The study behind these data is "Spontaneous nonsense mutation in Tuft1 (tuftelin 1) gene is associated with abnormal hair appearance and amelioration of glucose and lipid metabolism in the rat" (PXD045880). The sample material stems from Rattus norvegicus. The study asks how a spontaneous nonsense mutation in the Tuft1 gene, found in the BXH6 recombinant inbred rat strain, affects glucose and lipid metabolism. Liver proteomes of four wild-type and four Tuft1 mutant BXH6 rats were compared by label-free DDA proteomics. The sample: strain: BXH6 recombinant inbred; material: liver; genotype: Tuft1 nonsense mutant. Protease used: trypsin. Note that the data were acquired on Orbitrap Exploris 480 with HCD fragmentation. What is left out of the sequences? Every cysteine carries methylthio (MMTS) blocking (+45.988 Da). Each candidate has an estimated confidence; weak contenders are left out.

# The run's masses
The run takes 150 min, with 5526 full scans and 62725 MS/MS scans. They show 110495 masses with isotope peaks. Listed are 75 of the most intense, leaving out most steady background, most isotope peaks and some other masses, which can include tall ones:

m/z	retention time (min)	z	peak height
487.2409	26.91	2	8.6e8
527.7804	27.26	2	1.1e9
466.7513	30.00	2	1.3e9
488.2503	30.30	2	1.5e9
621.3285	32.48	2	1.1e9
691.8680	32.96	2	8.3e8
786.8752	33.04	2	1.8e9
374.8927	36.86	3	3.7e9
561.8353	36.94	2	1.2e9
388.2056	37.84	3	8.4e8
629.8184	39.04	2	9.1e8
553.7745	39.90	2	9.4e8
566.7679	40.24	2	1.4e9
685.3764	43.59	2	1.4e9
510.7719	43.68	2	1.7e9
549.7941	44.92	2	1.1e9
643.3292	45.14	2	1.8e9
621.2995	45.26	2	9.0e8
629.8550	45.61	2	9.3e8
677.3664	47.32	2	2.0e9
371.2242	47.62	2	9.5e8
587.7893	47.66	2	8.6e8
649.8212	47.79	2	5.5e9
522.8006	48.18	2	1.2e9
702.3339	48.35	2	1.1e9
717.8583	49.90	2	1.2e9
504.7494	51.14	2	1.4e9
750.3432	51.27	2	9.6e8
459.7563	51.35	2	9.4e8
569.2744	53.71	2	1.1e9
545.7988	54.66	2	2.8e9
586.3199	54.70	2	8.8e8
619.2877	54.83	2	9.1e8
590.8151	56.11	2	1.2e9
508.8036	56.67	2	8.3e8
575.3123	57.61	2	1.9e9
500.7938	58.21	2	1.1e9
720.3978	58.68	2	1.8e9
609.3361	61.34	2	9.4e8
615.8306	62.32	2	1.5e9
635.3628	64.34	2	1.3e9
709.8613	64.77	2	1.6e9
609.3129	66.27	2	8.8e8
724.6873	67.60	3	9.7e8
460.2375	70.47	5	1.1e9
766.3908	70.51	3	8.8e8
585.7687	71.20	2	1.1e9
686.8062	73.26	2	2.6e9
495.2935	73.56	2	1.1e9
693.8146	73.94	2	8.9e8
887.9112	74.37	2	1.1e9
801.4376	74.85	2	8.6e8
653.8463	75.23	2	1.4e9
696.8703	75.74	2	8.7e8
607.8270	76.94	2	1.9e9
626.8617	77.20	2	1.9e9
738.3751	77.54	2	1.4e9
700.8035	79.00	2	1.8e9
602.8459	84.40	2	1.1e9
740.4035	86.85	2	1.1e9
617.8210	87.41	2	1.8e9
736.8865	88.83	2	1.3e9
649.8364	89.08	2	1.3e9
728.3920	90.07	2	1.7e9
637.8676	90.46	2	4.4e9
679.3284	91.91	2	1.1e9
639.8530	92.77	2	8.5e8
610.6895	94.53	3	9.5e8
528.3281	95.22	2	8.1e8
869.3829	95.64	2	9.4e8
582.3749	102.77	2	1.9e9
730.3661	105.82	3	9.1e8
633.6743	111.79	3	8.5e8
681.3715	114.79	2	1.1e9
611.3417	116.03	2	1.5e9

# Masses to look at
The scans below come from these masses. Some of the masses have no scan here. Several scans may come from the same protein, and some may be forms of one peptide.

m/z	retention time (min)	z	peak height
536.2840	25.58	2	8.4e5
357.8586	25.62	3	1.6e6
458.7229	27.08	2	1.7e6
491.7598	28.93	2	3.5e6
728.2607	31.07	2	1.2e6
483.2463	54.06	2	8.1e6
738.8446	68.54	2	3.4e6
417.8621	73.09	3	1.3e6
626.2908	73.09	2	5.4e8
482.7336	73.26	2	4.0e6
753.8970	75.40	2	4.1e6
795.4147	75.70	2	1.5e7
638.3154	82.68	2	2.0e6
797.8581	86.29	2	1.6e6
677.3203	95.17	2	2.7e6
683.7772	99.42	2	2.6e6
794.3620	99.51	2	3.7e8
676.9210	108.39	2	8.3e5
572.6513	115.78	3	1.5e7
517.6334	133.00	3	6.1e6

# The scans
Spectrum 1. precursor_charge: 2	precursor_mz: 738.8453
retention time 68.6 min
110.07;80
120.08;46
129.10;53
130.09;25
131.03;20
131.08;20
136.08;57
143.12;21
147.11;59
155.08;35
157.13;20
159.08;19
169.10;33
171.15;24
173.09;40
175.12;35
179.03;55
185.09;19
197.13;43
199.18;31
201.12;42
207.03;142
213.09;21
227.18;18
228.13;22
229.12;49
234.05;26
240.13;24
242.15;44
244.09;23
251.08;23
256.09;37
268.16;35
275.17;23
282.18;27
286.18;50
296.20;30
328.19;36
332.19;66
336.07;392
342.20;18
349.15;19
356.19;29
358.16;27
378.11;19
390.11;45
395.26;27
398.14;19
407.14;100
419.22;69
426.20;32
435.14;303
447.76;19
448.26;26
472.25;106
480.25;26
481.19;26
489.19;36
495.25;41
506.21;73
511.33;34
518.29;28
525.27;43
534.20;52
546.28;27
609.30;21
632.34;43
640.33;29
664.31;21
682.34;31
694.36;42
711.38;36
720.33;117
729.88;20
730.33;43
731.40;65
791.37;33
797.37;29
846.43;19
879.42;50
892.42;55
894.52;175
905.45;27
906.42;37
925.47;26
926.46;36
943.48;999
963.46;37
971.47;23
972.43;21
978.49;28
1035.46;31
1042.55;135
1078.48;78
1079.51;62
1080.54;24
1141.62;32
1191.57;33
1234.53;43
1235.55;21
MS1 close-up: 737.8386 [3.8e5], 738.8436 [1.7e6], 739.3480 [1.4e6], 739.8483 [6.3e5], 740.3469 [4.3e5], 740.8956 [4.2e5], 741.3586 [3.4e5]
Fragment matches:
- y1-H2O, 129.10
- y1-NH3, 130.09
- y1, 147.11
- a2, 179.03
- internal PD-CO, 185.09
- internal VP, 197.13
- internal EV-CO, 201.12
- b2, 207.03
- internal PD, 213.09
- internal EV, 229.12
- y2, 275.17
- internal VVP, 296.20
- internal EVV, 328.19
- y3, 332.19
- b3, 336.07
- internal CEV, 378.11
- a4, 407.14
- y4, 419.22
- internal PDVN, 426.20
- b4, 435.14
- y9 2+, 472.25
- a5, 506.21
- y5, 518.29
- internal PDVNV, 525.27
- b5, 534.20
- y6, 632.34
- precursor-NH3 2+, 730.33
- y7, 731.40
- y8, 846.43
- y9-H2O, 925.47
- y9-NH3, 926.46
- y9, 943.48
- y10, 1042.55
- y11, 1141.62
Peptide: GCEVVPDVNVSGQK
Reliability: 0.99
Source protein: FERM domain containing kindlin 3 (Fermt3, B2GVB9)

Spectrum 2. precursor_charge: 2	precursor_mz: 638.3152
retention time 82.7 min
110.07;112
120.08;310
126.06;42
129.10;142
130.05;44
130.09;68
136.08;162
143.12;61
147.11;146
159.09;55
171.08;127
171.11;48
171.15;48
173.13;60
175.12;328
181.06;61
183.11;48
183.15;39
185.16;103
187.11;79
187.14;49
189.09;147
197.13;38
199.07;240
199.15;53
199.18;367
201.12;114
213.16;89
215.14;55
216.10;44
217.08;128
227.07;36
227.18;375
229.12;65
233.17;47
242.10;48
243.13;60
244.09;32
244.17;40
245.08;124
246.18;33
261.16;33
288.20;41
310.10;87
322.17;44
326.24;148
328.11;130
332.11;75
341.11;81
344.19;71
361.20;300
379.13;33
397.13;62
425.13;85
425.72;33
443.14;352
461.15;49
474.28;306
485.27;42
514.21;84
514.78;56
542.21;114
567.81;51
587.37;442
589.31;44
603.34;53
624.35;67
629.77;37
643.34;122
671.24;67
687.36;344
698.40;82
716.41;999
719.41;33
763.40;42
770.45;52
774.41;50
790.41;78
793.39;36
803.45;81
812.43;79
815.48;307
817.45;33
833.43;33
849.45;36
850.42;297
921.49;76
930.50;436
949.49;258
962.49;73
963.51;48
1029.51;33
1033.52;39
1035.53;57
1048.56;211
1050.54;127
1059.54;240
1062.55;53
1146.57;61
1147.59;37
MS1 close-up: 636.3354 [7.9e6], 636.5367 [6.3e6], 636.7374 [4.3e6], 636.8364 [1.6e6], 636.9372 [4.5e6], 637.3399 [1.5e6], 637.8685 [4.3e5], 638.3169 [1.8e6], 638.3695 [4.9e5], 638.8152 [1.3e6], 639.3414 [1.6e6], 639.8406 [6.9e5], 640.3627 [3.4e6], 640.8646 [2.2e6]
Fragment matches:
- immonium W, 159.09
- y1, 175.12
- a2, 189.09
- b2-H2O, 199.07
- internal LL-CO, 199.18
- internal VE-CO, 201.12
- internal EL-CO, 215.14
- b2, 217.08
- internal ED-H2O, 227.07
- internal LL, 227.18
- internal VE, 229.12
- internal EL, 243.13
- internal ED, 245.08
- b3-H2O, 328.11
- y2, 361.20
- b4-H2O, 443.14
- b4, 461.15
- y3, 474.28
- b5-H2O, 542.21
- y4, 587.37
- y5-H2O, 698.40
- y5, 716.41
- y6, 815.48
- y7, 930.50
- y8, 1059.54
- y9, 1146.57
Peptide: ESEDVELLWR
Reliability: 0.99
Source protein: Regulator of microtubule dynamics protein 1 (Rmdn1, Q4G069)

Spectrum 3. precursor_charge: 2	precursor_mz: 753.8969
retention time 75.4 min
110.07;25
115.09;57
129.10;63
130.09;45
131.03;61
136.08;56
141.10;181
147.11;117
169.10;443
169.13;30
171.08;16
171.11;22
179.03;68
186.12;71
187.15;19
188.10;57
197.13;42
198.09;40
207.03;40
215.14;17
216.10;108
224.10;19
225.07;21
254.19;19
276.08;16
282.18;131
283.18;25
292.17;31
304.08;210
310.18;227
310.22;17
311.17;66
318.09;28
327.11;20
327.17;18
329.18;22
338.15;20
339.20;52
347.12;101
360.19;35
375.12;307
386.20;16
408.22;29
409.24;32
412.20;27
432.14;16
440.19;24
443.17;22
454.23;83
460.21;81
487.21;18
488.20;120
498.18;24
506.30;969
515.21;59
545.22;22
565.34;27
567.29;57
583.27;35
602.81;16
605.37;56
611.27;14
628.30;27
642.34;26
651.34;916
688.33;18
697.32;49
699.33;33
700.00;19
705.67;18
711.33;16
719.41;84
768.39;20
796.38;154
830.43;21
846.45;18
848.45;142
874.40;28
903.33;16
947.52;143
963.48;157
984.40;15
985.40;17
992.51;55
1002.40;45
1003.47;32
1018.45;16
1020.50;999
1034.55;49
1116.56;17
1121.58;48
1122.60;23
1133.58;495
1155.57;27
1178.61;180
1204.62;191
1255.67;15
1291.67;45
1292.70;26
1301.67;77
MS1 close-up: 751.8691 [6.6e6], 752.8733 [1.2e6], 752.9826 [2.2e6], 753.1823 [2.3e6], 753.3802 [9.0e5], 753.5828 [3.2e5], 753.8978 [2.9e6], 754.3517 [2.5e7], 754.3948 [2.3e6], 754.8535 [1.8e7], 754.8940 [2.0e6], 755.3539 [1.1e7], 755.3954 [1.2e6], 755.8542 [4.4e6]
Fragment matches:
- y1-H2O, 129.10
- y1-NH3, 130.09
- y1, 147.11
- a2, 188.10
- b2-H2O, 198.09
- b2, 216.10
- b3-H2O, 311.17
- b3, 329.18
- b4, 386.20
- y5, 565.34
- y9, 947.52
- y10, 1034.55
- y11, 1121.58
- y12, 1178.61
- y13, 1291.67
Peptide: NTIGSSPVADFSAIK
Reliability: 0.85
Source protein: Epidermal growth factor receptor pathway substrate 15 (Eps15, A0A8I5YC99)

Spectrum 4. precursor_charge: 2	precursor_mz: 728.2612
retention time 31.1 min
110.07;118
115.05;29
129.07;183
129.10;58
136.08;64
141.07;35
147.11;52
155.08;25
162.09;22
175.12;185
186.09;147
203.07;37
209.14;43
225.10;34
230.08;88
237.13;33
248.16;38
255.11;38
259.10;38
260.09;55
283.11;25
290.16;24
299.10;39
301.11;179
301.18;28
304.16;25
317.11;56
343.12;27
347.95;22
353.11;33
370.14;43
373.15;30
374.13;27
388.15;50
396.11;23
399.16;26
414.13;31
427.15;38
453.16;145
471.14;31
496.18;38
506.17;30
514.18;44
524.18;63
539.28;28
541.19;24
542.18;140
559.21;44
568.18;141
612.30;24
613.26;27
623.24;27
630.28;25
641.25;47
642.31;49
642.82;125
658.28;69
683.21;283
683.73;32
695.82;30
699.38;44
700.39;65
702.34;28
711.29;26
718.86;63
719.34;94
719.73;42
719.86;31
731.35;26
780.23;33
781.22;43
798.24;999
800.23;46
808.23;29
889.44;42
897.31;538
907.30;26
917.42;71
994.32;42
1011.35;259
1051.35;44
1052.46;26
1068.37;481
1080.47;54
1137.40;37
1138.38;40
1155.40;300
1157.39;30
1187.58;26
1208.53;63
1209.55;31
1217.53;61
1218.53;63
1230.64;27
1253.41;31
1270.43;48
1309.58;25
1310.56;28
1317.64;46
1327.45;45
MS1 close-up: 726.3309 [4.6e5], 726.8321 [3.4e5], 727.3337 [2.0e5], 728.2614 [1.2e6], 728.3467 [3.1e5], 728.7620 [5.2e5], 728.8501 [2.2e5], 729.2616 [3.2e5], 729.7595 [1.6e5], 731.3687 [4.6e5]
Fragment matches:
- internal GG, 115.05
- b2, 129.07
- y1, 175.12
- b3, 186.09
- internal DS, 203.07
- internal GGD, 230.08
- internal SGN, 259.10
- internal GDS, 260.09
- b4-H2O, 283.11
- b4, 301.11
- y2, 304.16
- internal GGDS, 317.11
- b5-H2O, 370.14
- internal DSGN, 374.13
- b5, 388.15
- b6-H2O, 427.15
- y3, 453.16
- b7-H2O, 541.19
- b7-NH3, 542.18
- b7, 559.21
- y4, 568.18
- a8, 630.28
- b8-NH3, 641.25
- b8, 658.28
- y5, 683.21
- y6-H2O, 780.23
- y6-NH3, 781.22
- y6, 798.24
- y7, 897.31
- y8-NH3, 994.32
- y8, 1011.35
- y9-NH3, 1051.35
- y9, 1068.37
- y10-H2O, 1137.40
- y10-NH3, 1138.38
- y10, 1155.40
- y11-NH3, 1253.41
- y11, 1270.43
- y12, 1327.45
Peptide: AGGDSGNVDDDCER
Reliability: 0.99
Source protein: Ubiquitin carboxyl-terminal hydrolase 47 (Usp47, A0A8I6A571)

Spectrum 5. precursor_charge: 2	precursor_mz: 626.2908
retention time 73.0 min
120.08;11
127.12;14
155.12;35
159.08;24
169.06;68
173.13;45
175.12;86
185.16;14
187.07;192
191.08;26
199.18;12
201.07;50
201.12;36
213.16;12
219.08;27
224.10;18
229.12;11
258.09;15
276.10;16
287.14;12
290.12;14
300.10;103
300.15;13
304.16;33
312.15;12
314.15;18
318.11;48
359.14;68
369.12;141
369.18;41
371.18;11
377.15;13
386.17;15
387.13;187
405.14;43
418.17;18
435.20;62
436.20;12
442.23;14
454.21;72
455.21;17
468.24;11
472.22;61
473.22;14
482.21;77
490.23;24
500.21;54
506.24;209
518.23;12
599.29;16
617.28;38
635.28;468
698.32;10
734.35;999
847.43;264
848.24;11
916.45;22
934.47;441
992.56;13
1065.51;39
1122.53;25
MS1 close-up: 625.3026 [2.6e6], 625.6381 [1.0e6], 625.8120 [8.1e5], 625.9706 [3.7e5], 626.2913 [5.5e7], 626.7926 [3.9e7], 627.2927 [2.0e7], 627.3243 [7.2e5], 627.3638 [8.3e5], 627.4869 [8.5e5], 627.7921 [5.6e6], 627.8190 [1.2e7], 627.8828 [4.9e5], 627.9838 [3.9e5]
Fragment matches:
- a2, 159.08
- b2-H2O, 169.06
- internal SI-CO, 173.13
- y1, 175.12
- internal IV-CO, 185.16
- b2, 187.07
- internal MS-CO, 191.08
- internal MS-H2O, 201.07
- internal SI, 201.12
- internal IV, 213.16
- internal MS, 219.08
- internal VE, 229.12
- internal GMS-H2O, 258.09
- internal GMS, 276.10
- y2-NH3, 287.14
- a3, 290.12
- b3-H2O, 300.10
- y2, 304.16
- b3, 318.11
- a4, 377.15
- b4-H2O, 387.13
- b4, 405.14
- y3-NH3, 418.17
- y3, 435.20
- a5, 490.23
- b5-H2O, 500.21
- y4, 506.24
- b5, 518.23
- b6-H2O, 599.29
- y5, 635.28
- y6, 734.35
- y7, 847.43
- y8-H2O, 916.45
- y8, 934.47
- y9, 1065.51
- y10, 1122.53
Peptide: EGMSIVEAMER
Reliability: 0.99
Source protein: Peptidyl-prolyl cis-trans isomerase A (Ppia, P10111)

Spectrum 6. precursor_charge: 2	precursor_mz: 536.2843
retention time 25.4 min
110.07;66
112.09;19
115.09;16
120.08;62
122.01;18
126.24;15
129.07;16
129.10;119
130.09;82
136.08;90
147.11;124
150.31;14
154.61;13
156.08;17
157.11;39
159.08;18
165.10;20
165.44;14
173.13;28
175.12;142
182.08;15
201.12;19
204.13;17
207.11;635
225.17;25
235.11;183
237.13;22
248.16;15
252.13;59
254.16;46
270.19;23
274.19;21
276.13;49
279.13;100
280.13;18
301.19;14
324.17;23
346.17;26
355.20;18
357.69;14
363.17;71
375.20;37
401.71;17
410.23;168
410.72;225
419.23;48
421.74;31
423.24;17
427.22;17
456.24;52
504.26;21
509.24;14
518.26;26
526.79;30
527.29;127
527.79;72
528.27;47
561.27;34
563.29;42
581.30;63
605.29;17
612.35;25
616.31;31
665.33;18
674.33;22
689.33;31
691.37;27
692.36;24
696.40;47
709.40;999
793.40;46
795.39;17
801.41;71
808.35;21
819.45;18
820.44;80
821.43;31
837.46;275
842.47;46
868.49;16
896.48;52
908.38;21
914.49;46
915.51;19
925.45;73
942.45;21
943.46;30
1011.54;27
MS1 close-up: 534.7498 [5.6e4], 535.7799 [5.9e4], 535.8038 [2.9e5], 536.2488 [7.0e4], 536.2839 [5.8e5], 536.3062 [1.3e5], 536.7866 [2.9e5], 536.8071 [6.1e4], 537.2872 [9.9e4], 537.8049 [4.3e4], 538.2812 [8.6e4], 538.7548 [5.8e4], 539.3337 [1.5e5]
Fragment matches:
- immonium R-NH3, 112.09
- immonium F, 120.08
- y1-H2O, 129.10
- y1-NH3, 130.09
- y1, 147.11
- a2, 207.11
- b2, 235.11
- internal PR, 254.16
- internal FQ, 276.13
- y6 2+, 355.20
- b3, 363.17
- y7-H2O 2+, 410.23
- y7-NH3 2+, 410.72
- y7 2+, 419.23
- y4, 456.24
- internal PRPPD, 563.29
- y5, 612.35
- y6, 709.40
- b7-NH3, 793.40
- y7-H2O, 819.45
- y7-NH3, 820.44
- y7, 837.46
- b8, 925.45
Peptide: SFQPRPPDK
Reliability: 0.99
Source protein: Cytochrome c oxidase assembly protein COX19 (RGD1305631_predicted, A6K1W4)

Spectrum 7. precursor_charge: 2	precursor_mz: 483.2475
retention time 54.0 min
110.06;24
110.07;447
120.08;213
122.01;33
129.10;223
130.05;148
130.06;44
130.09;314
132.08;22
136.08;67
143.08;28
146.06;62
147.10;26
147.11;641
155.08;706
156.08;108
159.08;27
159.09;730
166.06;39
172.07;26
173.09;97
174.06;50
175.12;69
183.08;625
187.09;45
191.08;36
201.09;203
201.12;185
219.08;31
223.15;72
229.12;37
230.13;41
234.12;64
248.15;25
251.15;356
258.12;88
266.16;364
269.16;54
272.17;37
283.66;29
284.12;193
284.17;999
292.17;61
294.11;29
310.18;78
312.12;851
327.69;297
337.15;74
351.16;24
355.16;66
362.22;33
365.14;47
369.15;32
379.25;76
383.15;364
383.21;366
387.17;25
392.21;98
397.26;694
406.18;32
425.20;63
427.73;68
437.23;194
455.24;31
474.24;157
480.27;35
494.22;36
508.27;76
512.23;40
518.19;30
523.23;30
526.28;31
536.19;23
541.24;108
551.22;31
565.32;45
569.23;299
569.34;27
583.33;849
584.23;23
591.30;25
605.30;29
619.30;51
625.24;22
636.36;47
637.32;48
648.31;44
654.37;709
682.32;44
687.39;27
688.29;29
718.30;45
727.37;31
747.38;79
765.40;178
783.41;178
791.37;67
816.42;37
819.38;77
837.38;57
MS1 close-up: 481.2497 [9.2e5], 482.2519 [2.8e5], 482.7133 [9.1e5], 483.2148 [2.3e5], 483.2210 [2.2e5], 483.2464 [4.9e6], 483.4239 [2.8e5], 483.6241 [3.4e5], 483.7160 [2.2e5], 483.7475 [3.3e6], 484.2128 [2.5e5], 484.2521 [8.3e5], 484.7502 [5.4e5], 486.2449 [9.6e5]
Fragment matches:
- immonium H, 110.07
- y1-H2O, 129.10
- y1-NH3, 130.09
- y1, 147.11
- a2, 155.08
- immonium W, 159.09
- internal AE-CO, 173.09
- b2, 183.08
- internal AE, 201.09
- internal LH-CO, 223.15
- internal AW-CO, 230.13
- internal LH, 251.15
- internal AW, 258.12
- y2-H2O, 266.16
- y4-NH3 2+, 283.66
- a3, 284.12
- y2, 284.17
- y4 2+, 292.17
- b3-H2O, 294.11
- b3, 312.12
- y5 2+, 327.69
- a4, 355.16
- b4-H2O, 365.14
- internal EAW-H2O, 369.15
- y3-H2O, 379.25
- b4, 383.15
- y6-H2O 2+, 383.21
- internal EAW, 387.17
- y6 2+, 392.21
- y3, 397.26
- y7 2+, 427.73
- internal WLH, 437.23
- precursor-H2O 2+, 474.24
- internal AWLH, 508.27
- a5, 541.24
- b5-H2O, 551.22
- y4-H2O, 565.32
- b5, 569.23
- y4, 583.33
- y5, 654.37
- b6, 682.32
- y6-H2O, 765.40
- y6, 783.41
- b7, 819.38
Peptide: [Gln->pyro-Glu]-QAEAWLHK
Reliability: 0.99
Source protein: Elongation factor Ts, mitochondrial (Tsfm, Q9QYU2)

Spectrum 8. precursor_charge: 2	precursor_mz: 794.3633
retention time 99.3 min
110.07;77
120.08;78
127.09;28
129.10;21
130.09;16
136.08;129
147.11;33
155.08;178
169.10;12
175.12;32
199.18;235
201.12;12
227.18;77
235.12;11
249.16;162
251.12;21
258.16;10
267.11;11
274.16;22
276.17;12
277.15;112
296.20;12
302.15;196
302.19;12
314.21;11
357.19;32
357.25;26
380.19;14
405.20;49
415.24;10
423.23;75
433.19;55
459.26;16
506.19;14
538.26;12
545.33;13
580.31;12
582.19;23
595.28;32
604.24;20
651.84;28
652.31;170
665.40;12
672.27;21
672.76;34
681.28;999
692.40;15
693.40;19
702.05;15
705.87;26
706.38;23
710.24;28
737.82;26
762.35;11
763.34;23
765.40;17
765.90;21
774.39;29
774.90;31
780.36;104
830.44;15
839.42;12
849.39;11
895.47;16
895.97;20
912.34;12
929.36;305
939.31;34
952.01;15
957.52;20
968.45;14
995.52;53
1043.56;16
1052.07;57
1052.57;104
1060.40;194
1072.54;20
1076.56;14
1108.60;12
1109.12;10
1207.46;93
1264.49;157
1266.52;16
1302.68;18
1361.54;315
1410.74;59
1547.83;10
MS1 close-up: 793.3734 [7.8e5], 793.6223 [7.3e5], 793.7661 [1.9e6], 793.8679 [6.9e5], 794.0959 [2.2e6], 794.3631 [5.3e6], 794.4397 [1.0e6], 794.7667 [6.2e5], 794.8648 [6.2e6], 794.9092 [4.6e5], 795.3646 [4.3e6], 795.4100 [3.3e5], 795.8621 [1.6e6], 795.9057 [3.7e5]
Fragment matches:
- immonium F, 120.08
- internal PG-CO, 127.09
- internal PG, 155.08
- y1, 175.12
- a2, 199.18
- b2, 227.18
- y2, 276.17
- internal PGF, 302.15
- internal IPGF, 415.24
- y3, 423.23
- internal PGFM, 433.19
- y4, 538.26
- y5, 595.28
- y10 2+, 604.24
- y6, 652.31
- y12-H2O 2+, 672.27
- y12-NH3 2+, 672.76
- y12 2+, 681.28
- internal PGFMCQ, 710.24
- y13 2+, 737.82
- y7-H2O, 762.35
- y7-NH3, 763.34
- y7, 780.36
- y8-NH3, 912.34
- y8, 929.36
- y9, 1060.40
- y10, 1207.46
- y11, 1264.49
- y12, 1361.54
Peptide: IIPGFMCQGGDFTR
Reliability: 0.99
Source protein: Peptidyl-prolyl cis-trans isomerase A (Ppia, P10111)

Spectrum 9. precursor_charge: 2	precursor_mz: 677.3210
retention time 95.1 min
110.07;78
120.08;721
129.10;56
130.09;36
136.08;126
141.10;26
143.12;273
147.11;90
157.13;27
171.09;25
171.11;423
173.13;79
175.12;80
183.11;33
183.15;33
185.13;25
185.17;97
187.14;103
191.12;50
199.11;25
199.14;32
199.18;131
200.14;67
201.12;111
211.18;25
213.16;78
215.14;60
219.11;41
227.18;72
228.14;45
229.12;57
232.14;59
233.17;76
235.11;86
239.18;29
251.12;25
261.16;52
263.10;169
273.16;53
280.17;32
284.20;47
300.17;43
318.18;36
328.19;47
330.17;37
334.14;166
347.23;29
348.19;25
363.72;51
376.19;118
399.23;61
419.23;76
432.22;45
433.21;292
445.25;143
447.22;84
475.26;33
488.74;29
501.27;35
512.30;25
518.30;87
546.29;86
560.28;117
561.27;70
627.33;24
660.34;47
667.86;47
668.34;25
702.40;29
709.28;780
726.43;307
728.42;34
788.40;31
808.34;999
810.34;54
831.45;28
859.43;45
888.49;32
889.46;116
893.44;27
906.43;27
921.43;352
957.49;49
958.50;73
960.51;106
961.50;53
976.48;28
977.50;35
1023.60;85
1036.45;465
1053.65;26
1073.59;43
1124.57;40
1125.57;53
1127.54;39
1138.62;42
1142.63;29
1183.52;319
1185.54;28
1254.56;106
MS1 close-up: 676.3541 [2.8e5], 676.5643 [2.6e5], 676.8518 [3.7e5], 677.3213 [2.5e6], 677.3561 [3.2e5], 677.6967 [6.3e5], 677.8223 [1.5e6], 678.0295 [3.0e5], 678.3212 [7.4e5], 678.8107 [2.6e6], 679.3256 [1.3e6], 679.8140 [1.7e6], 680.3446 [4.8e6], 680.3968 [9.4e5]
Fragment matches:
- immonium F, 120.08
- a2, 143.12
- b2, 171.11
- y1, 175.12
- internal IV-CO, 185.17
- internal AF-CO, 191.12
- internal DI-CO, 201.12
- internal IV, 213.16
- internal AF, 219.11
- internal DI, 229.12
- y2, 232.14
- internal FD-CO, 235.11
- internal FD, 263.10
- b3-H2O, 300.17
- b3, 318.18
- internal DIV, 328.19
- internal AFD, 334.14
- internal FDI, 376.19
- b4, 433.21
- y4, 445.25
- internal FDIV, 475.26
- a5, 518.30
- b5, 546.29
- y5, 560.28
- y6, 709.28
- y7, 808.34
- y8, 921.43
- y9, 1036.45
- y10, 1183.52
- y11, 1254.56
Peptide: VAFDIVCDNVGR
Reliability: 0.99
Source protein: FAS-associated death domain protein (Fadd, Q8R2E7)

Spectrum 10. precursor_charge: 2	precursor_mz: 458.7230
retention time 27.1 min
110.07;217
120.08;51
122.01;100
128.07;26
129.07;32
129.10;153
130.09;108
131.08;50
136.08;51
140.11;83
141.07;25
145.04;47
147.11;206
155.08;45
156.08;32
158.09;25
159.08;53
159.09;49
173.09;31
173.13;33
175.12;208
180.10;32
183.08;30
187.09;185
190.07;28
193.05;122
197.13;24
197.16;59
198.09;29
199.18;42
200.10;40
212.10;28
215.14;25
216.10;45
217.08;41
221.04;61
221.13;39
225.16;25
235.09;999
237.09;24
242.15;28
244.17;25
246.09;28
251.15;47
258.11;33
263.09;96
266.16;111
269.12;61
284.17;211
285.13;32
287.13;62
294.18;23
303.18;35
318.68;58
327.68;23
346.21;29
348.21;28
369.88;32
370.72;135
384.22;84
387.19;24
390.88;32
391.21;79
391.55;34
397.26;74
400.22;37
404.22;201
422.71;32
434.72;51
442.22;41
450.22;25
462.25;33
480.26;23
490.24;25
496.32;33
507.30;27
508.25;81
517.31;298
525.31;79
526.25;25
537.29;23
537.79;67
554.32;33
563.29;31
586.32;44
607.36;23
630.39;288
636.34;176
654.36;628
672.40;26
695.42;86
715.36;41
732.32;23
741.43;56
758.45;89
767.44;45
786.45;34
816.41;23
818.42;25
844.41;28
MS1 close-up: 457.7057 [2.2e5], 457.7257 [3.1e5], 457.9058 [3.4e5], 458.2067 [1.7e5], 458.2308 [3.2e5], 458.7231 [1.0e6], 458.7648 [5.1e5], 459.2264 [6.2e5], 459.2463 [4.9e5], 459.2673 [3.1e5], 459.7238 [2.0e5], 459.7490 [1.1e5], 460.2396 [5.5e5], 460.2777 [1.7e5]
Fragment matches:
- immonium H, 110.07
- a1, 122.01
- y1-H2O, 129.10
- y1-NH3, 130.09
- y1, 147.11
- a2, 235.09
- internal QL, 242.15
- internal LH, 251.15
- internal EQ, 258.11
- b2, 263.09
- y2-H2O, 266.16
- y2, 284.17
- y5-H2O 2+, 318.68
- y5 2+, 327.68
- y6 2+, 384.22
- y3, 397.26
- internal EQLH, 508.25
- y4, 525.31
- y5-H2O, 636.34
- y5, 654.36
- y6, 767.44
Peptide: CIEQLHK
Reliability: 0.99
Source protein: Family with sequence similarity 114, member A1 (Fam114a1, A0A8I5ZXD6)

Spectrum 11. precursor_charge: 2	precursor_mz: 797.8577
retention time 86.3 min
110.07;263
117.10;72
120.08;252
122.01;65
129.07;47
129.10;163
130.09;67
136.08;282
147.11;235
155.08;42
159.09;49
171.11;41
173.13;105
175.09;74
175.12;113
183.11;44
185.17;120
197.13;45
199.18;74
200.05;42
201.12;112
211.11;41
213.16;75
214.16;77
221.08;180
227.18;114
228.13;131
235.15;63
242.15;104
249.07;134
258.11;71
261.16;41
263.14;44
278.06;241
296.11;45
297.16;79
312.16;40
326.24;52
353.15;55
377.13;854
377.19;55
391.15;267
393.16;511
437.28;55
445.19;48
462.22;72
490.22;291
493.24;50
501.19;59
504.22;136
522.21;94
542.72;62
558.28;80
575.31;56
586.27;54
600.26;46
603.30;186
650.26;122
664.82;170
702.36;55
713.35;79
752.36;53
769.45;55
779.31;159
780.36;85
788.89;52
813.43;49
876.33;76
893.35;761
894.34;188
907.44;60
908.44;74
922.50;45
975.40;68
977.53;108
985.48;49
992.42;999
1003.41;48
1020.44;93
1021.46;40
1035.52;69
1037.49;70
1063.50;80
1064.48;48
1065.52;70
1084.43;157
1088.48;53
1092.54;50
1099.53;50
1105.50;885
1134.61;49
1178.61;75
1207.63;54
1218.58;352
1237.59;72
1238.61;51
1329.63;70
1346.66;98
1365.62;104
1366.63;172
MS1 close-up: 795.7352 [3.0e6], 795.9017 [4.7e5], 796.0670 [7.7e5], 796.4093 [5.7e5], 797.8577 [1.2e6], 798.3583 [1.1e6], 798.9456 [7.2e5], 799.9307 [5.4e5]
Fragment matches:
- y1-H2O, 129.10
- y1-NH3, 130.09
- y1, 147.11
- internal LV-CO, 185.17
- internal LL-CO, 199.18
- internal LV, 213.16
- internal QL-CO, 214.16
- a2, 221.08
- internal LL, 227.18
- internal QL, 242.15
- b2, 249.07
- internal EQ, 258.11
- internal CQ, 278.06
- y2, 296.11
- internal LLV, 326.24
- b3, 377.13
- internal CQL, 391.15
- y3, 393.16
- a4, 462.22
- b4, 490.22
- internal NEQE, 501.19
- y4, 522.21
- b5-NH3, 586.27
- b5, 603.30
- y5, 650.26
- y11-H2O 2+, 664.82
- b6, 702.36
- y6, 779.31
- y7-NH3, 876.33
- y7, 893.35
- y8, 992.42
- y9-NH3, 1088.48
- y9, 1105.50
- y10, 1218.58
- y11-NH3, 1329.63
Peptide: VCQLLVNEQEPCK
Reliability: 0.99
Source protein: Ubiquitin carboxyl-terminal hydrolase 47 (Usp47, A0A8I6A571)

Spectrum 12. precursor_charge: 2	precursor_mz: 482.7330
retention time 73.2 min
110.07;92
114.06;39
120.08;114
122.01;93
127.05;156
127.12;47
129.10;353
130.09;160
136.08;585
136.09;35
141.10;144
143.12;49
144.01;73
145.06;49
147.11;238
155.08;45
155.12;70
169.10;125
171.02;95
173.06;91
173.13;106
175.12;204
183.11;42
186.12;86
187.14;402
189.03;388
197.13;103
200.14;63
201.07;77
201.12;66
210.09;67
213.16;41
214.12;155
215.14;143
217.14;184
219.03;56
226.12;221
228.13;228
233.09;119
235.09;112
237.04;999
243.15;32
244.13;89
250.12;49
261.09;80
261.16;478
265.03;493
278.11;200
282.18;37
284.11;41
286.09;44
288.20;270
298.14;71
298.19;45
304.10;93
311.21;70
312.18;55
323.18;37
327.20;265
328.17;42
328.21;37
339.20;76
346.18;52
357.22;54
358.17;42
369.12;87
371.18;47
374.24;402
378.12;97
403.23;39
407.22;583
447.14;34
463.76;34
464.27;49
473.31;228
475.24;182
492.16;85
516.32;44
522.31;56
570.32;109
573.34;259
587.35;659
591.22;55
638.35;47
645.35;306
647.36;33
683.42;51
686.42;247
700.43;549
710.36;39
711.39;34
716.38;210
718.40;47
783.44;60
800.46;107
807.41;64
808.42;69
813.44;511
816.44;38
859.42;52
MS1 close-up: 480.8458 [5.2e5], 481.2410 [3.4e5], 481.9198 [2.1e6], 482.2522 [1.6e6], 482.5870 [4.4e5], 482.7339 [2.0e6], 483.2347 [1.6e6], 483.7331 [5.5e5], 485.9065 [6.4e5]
Fragment matches:
- y1-H2O, 129.10
- y1-NH3, 130.09
- y1, 147.11
- a2, 237.04
- y2-H2O, 243.15
- y2-NH3, 244.13
- y2, 261.16
- b2, 265.03
- internal LNV, 327.20
- y3-NH3, 357.22
- y3, 374.24
- b3, 378.12
- y4, 473.31
- b4, 492.16
- y5-NH3, 570.32
- y5, 587.35
- b5, 591.22
- y6, 700.43
Peptide: DCLNVLNK
Reliability: 0.99
Source protein: Prefoldin subunit 5 (Pfdn5, B5DFN4)
Probably co-isolated: GDMITLPAGIYHR/3 at m/z 481.92, with b2 173.06, y1 175.12, b3 304.10, y2 312.18, y3 475.24, y5 645.35, y6 716.38, y7 813.44

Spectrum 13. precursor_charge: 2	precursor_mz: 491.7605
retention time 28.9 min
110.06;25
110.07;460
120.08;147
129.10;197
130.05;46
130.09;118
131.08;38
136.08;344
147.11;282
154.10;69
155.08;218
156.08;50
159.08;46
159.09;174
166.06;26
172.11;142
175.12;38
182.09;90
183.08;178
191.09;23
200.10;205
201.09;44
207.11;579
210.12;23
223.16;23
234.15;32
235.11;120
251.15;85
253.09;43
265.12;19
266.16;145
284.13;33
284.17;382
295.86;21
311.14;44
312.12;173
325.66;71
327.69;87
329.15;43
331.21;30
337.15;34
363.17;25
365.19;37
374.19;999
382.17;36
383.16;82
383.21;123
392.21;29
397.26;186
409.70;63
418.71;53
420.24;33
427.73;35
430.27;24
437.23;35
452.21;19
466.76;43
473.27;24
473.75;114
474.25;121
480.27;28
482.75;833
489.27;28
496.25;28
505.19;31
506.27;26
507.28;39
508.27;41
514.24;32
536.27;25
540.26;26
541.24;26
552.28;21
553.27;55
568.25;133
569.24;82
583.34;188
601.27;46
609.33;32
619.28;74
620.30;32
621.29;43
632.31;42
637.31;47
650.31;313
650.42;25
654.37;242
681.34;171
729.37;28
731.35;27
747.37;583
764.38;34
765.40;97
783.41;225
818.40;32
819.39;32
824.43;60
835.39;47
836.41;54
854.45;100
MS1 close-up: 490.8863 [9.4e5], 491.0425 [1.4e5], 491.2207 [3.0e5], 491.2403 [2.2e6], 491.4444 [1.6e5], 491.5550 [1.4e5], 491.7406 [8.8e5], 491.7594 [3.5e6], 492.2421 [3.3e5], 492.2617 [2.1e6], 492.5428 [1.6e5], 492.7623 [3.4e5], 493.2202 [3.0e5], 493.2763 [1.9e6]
Compared with scan 7, this peptide measures about 17.03 Da heavier. Recurring here: scan 7's y2, y3, y4, y5, y5 2+, y6, y6 2+ and y7 2+. Moved by the same mass: scan 7's b2 to 200.10, b3 to 329.15, b7 to 836.41.
Fragment matches:
- immonium H, 110.07
- y1-H2O, 129.10
- y1-NH3, 130.09
- y1, 147.11
- immonium W, 159.09
- a2, 172.11
- b2-H2O, 182.09
- b2-NH3, 183.08
- b2, 200.10
- internal AE, 201.09
- internal LH-CO, 223.16
- internal LH, 251.15
- y2-H2O, 266.16
- y2, 284.17
- b3-H2O, 311.14
- b3-NH3, 312.12
- y5 2+, 327.69
- b3, 329.15
- b4-H2O, 382.17
- b4-NH3, 383.16
- y6 2+, 392.21
- y3, 397.26
- b7-H2O 2+, 409.70
- b7 2+, 418.71
- y7 2+, 427.73
- precursor-H2O 2+, 482.75
- internal AWLH, 508.27
- b5-H2O, 568.25
- b5-NH3, 569.24
- y4, 583.34
- y5, 654.37
- b6-H2O, 681.34
- y6-H2O, 765.40
- y6, 783.41
- b7-H2O, 818.40
- b7, 836.41
- y7, 854.45
Peptide: QAEAWLHK
Reliability: 0.99
Source protein: Elongation factor Ts, mitochondrial (Tsfm, Q9QYU2)
Probably co-isolated: AYPPTSMSK/2 at m/z 491.24, with y2 234.15, b2 235.11, y3 365.19, y5 553.27, y6 650.31, y7 747.37

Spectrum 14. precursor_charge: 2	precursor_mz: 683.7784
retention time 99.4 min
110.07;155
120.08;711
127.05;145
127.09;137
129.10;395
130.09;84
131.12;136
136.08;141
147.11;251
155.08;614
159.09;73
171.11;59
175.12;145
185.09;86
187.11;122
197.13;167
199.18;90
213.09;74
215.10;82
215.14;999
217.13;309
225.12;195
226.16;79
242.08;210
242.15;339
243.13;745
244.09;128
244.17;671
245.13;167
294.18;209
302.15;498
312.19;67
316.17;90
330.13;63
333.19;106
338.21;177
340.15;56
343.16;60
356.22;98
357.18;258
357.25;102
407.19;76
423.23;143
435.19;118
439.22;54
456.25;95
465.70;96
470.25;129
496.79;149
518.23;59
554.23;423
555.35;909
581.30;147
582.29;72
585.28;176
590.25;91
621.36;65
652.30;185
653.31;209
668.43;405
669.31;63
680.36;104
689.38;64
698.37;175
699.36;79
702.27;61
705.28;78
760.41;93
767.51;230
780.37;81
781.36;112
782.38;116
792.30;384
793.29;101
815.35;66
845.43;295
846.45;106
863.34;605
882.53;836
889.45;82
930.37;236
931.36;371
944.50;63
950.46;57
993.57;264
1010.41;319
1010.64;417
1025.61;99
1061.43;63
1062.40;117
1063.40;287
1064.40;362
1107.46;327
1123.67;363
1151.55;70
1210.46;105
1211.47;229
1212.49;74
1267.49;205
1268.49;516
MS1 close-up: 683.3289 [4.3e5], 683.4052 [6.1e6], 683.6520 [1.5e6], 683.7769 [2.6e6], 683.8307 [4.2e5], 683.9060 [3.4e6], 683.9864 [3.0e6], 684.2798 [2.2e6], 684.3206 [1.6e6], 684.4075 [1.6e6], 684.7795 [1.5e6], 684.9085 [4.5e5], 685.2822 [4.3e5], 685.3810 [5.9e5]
Fragment matches:
- immonium F, 120.08
- b2-H2O, 127.05
- y1-H2O, 129.10
- y1-NH3, 130.09
- y1, 147.11
- b3-H2O, 242.08
- y2, 294.18
- y9 2+, 554.23
- y4, 590.25
- y5, 705.28
- y6, 792.30
- y7, 863.34
- y8, 1010.41
- y9, 1107.46
Peptide: GSDPFASDCFFK
Reliability: 0.99
Source protein: Epidermal growth factor receptor pathway substrate 15 (Eps15, A0A8I5YC99)
Probably co-isolated: EILQDVLPTLPK/2 at m/z 683.41, with b2 243.13, y2 244.17, b3 356.22, y3 357.25, y5 555.35, y6 668.43, b6 698.37, y8 882.53, y10 1123.67

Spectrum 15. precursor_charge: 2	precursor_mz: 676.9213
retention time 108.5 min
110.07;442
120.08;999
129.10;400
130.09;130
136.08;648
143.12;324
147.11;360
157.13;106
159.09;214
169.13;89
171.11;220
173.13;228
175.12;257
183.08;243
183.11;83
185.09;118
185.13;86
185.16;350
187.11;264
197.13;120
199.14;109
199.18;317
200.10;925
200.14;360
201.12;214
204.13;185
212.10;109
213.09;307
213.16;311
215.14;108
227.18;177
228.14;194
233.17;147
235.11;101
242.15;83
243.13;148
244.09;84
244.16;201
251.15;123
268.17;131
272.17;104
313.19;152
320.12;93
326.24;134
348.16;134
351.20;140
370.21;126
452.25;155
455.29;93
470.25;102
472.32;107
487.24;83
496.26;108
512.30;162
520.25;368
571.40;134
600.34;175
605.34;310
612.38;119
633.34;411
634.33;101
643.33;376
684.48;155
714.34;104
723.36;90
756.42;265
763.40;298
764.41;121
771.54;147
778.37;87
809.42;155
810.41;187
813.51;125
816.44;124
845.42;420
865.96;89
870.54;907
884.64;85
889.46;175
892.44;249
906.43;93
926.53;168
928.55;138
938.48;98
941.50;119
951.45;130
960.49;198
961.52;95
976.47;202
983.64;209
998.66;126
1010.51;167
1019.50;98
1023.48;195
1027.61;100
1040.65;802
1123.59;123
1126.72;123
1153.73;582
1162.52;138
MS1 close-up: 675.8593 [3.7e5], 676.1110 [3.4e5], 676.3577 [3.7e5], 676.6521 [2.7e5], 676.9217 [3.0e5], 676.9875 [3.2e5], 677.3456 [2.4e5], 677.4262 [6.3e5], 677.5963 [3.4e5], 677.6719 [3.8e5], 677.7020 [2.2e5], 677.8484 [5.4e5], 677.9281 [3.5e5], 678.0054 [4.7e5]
Fragment matches:
- y1, 175.12
- b2-NH3, 183.08
- b2, 200.10
- internal GLG, 228.14
- b3, 313.19
- internal IVL, 326.24
- b4, 370.21
- y4-NH3, 455.29
- y4, 472.32
- y5, 571.40
- y6, 684.48
- y7, 813.51
- y8, 870.54
- y10, 1040.65
- y11, 1153.73
Peptide: AQLGLGEIVLAIR
Reliability: 0.99
Source protein: Tetratricopeptide repeat domain 33 (Ttc33, A0ABK0LRU6)

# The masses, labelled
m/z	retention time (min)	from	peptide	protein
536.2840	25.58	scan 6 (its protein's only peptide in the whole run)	SFQPRPPDK	Cytochrome c oxidase assembly protein COX19 (A6K1W4) (rests on one peptide)
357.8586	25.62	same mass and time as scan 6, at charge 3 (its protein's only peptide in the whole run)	SFQPRPPDK	Cytochrome c oxidase assembly protein COX19 (A6K1W4) (rests on one peptide)
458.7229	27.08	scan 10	CIEQLHK	Fam114a1
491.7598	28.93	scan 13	QAEAWLHK	Tsfm
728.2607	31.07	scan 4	AGGDSGNVDDDCER	Usp47
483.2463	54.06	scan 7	[Gln->pyro-Glu]-QAEAWLHK	Tsfm
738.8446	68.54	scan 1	GCEVVPDVNVSGQK	Fermt3
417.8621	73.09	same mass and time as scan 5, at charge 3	EGMSIVEAMER	Ppia
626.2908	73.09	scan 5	EGMSIVEAMER	Ppia
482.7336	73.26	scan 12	DCLNVLNK	Pfdn5
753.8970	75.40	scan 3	NTIGSSPVADFSAIK	Eps15
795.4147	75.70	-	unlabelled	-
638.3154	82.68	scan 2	ESEDVELLWR	Rmdn1
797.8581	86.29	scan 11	VCQLLVNEQEPCK	Usp47
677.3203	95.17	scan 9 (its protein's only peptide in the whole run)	VAFDIVCDNVGR	Fadd (rests on one peptide)
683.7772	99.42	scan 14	GSDPFASDCFFK	Eps15
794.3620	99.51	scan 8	IIPGFMCQGGDFTR	Ppia
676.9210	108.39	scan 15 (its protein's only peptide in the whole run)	AQLGLGEIVLAIR	Ttc33 (rests on one peptide)
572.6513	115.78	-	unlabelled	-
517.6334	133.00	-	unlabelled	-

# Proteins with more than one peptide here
- Scans 3 and 14: 2 peptides of Epidermal growth factor receptor pathway substrate 15 (Eps15, A0A8I5YC99). These scans cover residues 355-369 and 685-696 of its 933 residues.
- Scans 4 and 11: 2 peptides of Ubiquitin carboxyl-terminal hydrolase 47 (Usp47, A0A8I6A571). These scans cover residues 865-878 and 1147-1159 of its 1395 residues.
- Scans 5 and 8: 2 peptides of Peptidyl-prolyl cis-trans isomerase A (Ppia, P10111). These scans cover residues 56-69 and 134-144 of its 164 residues.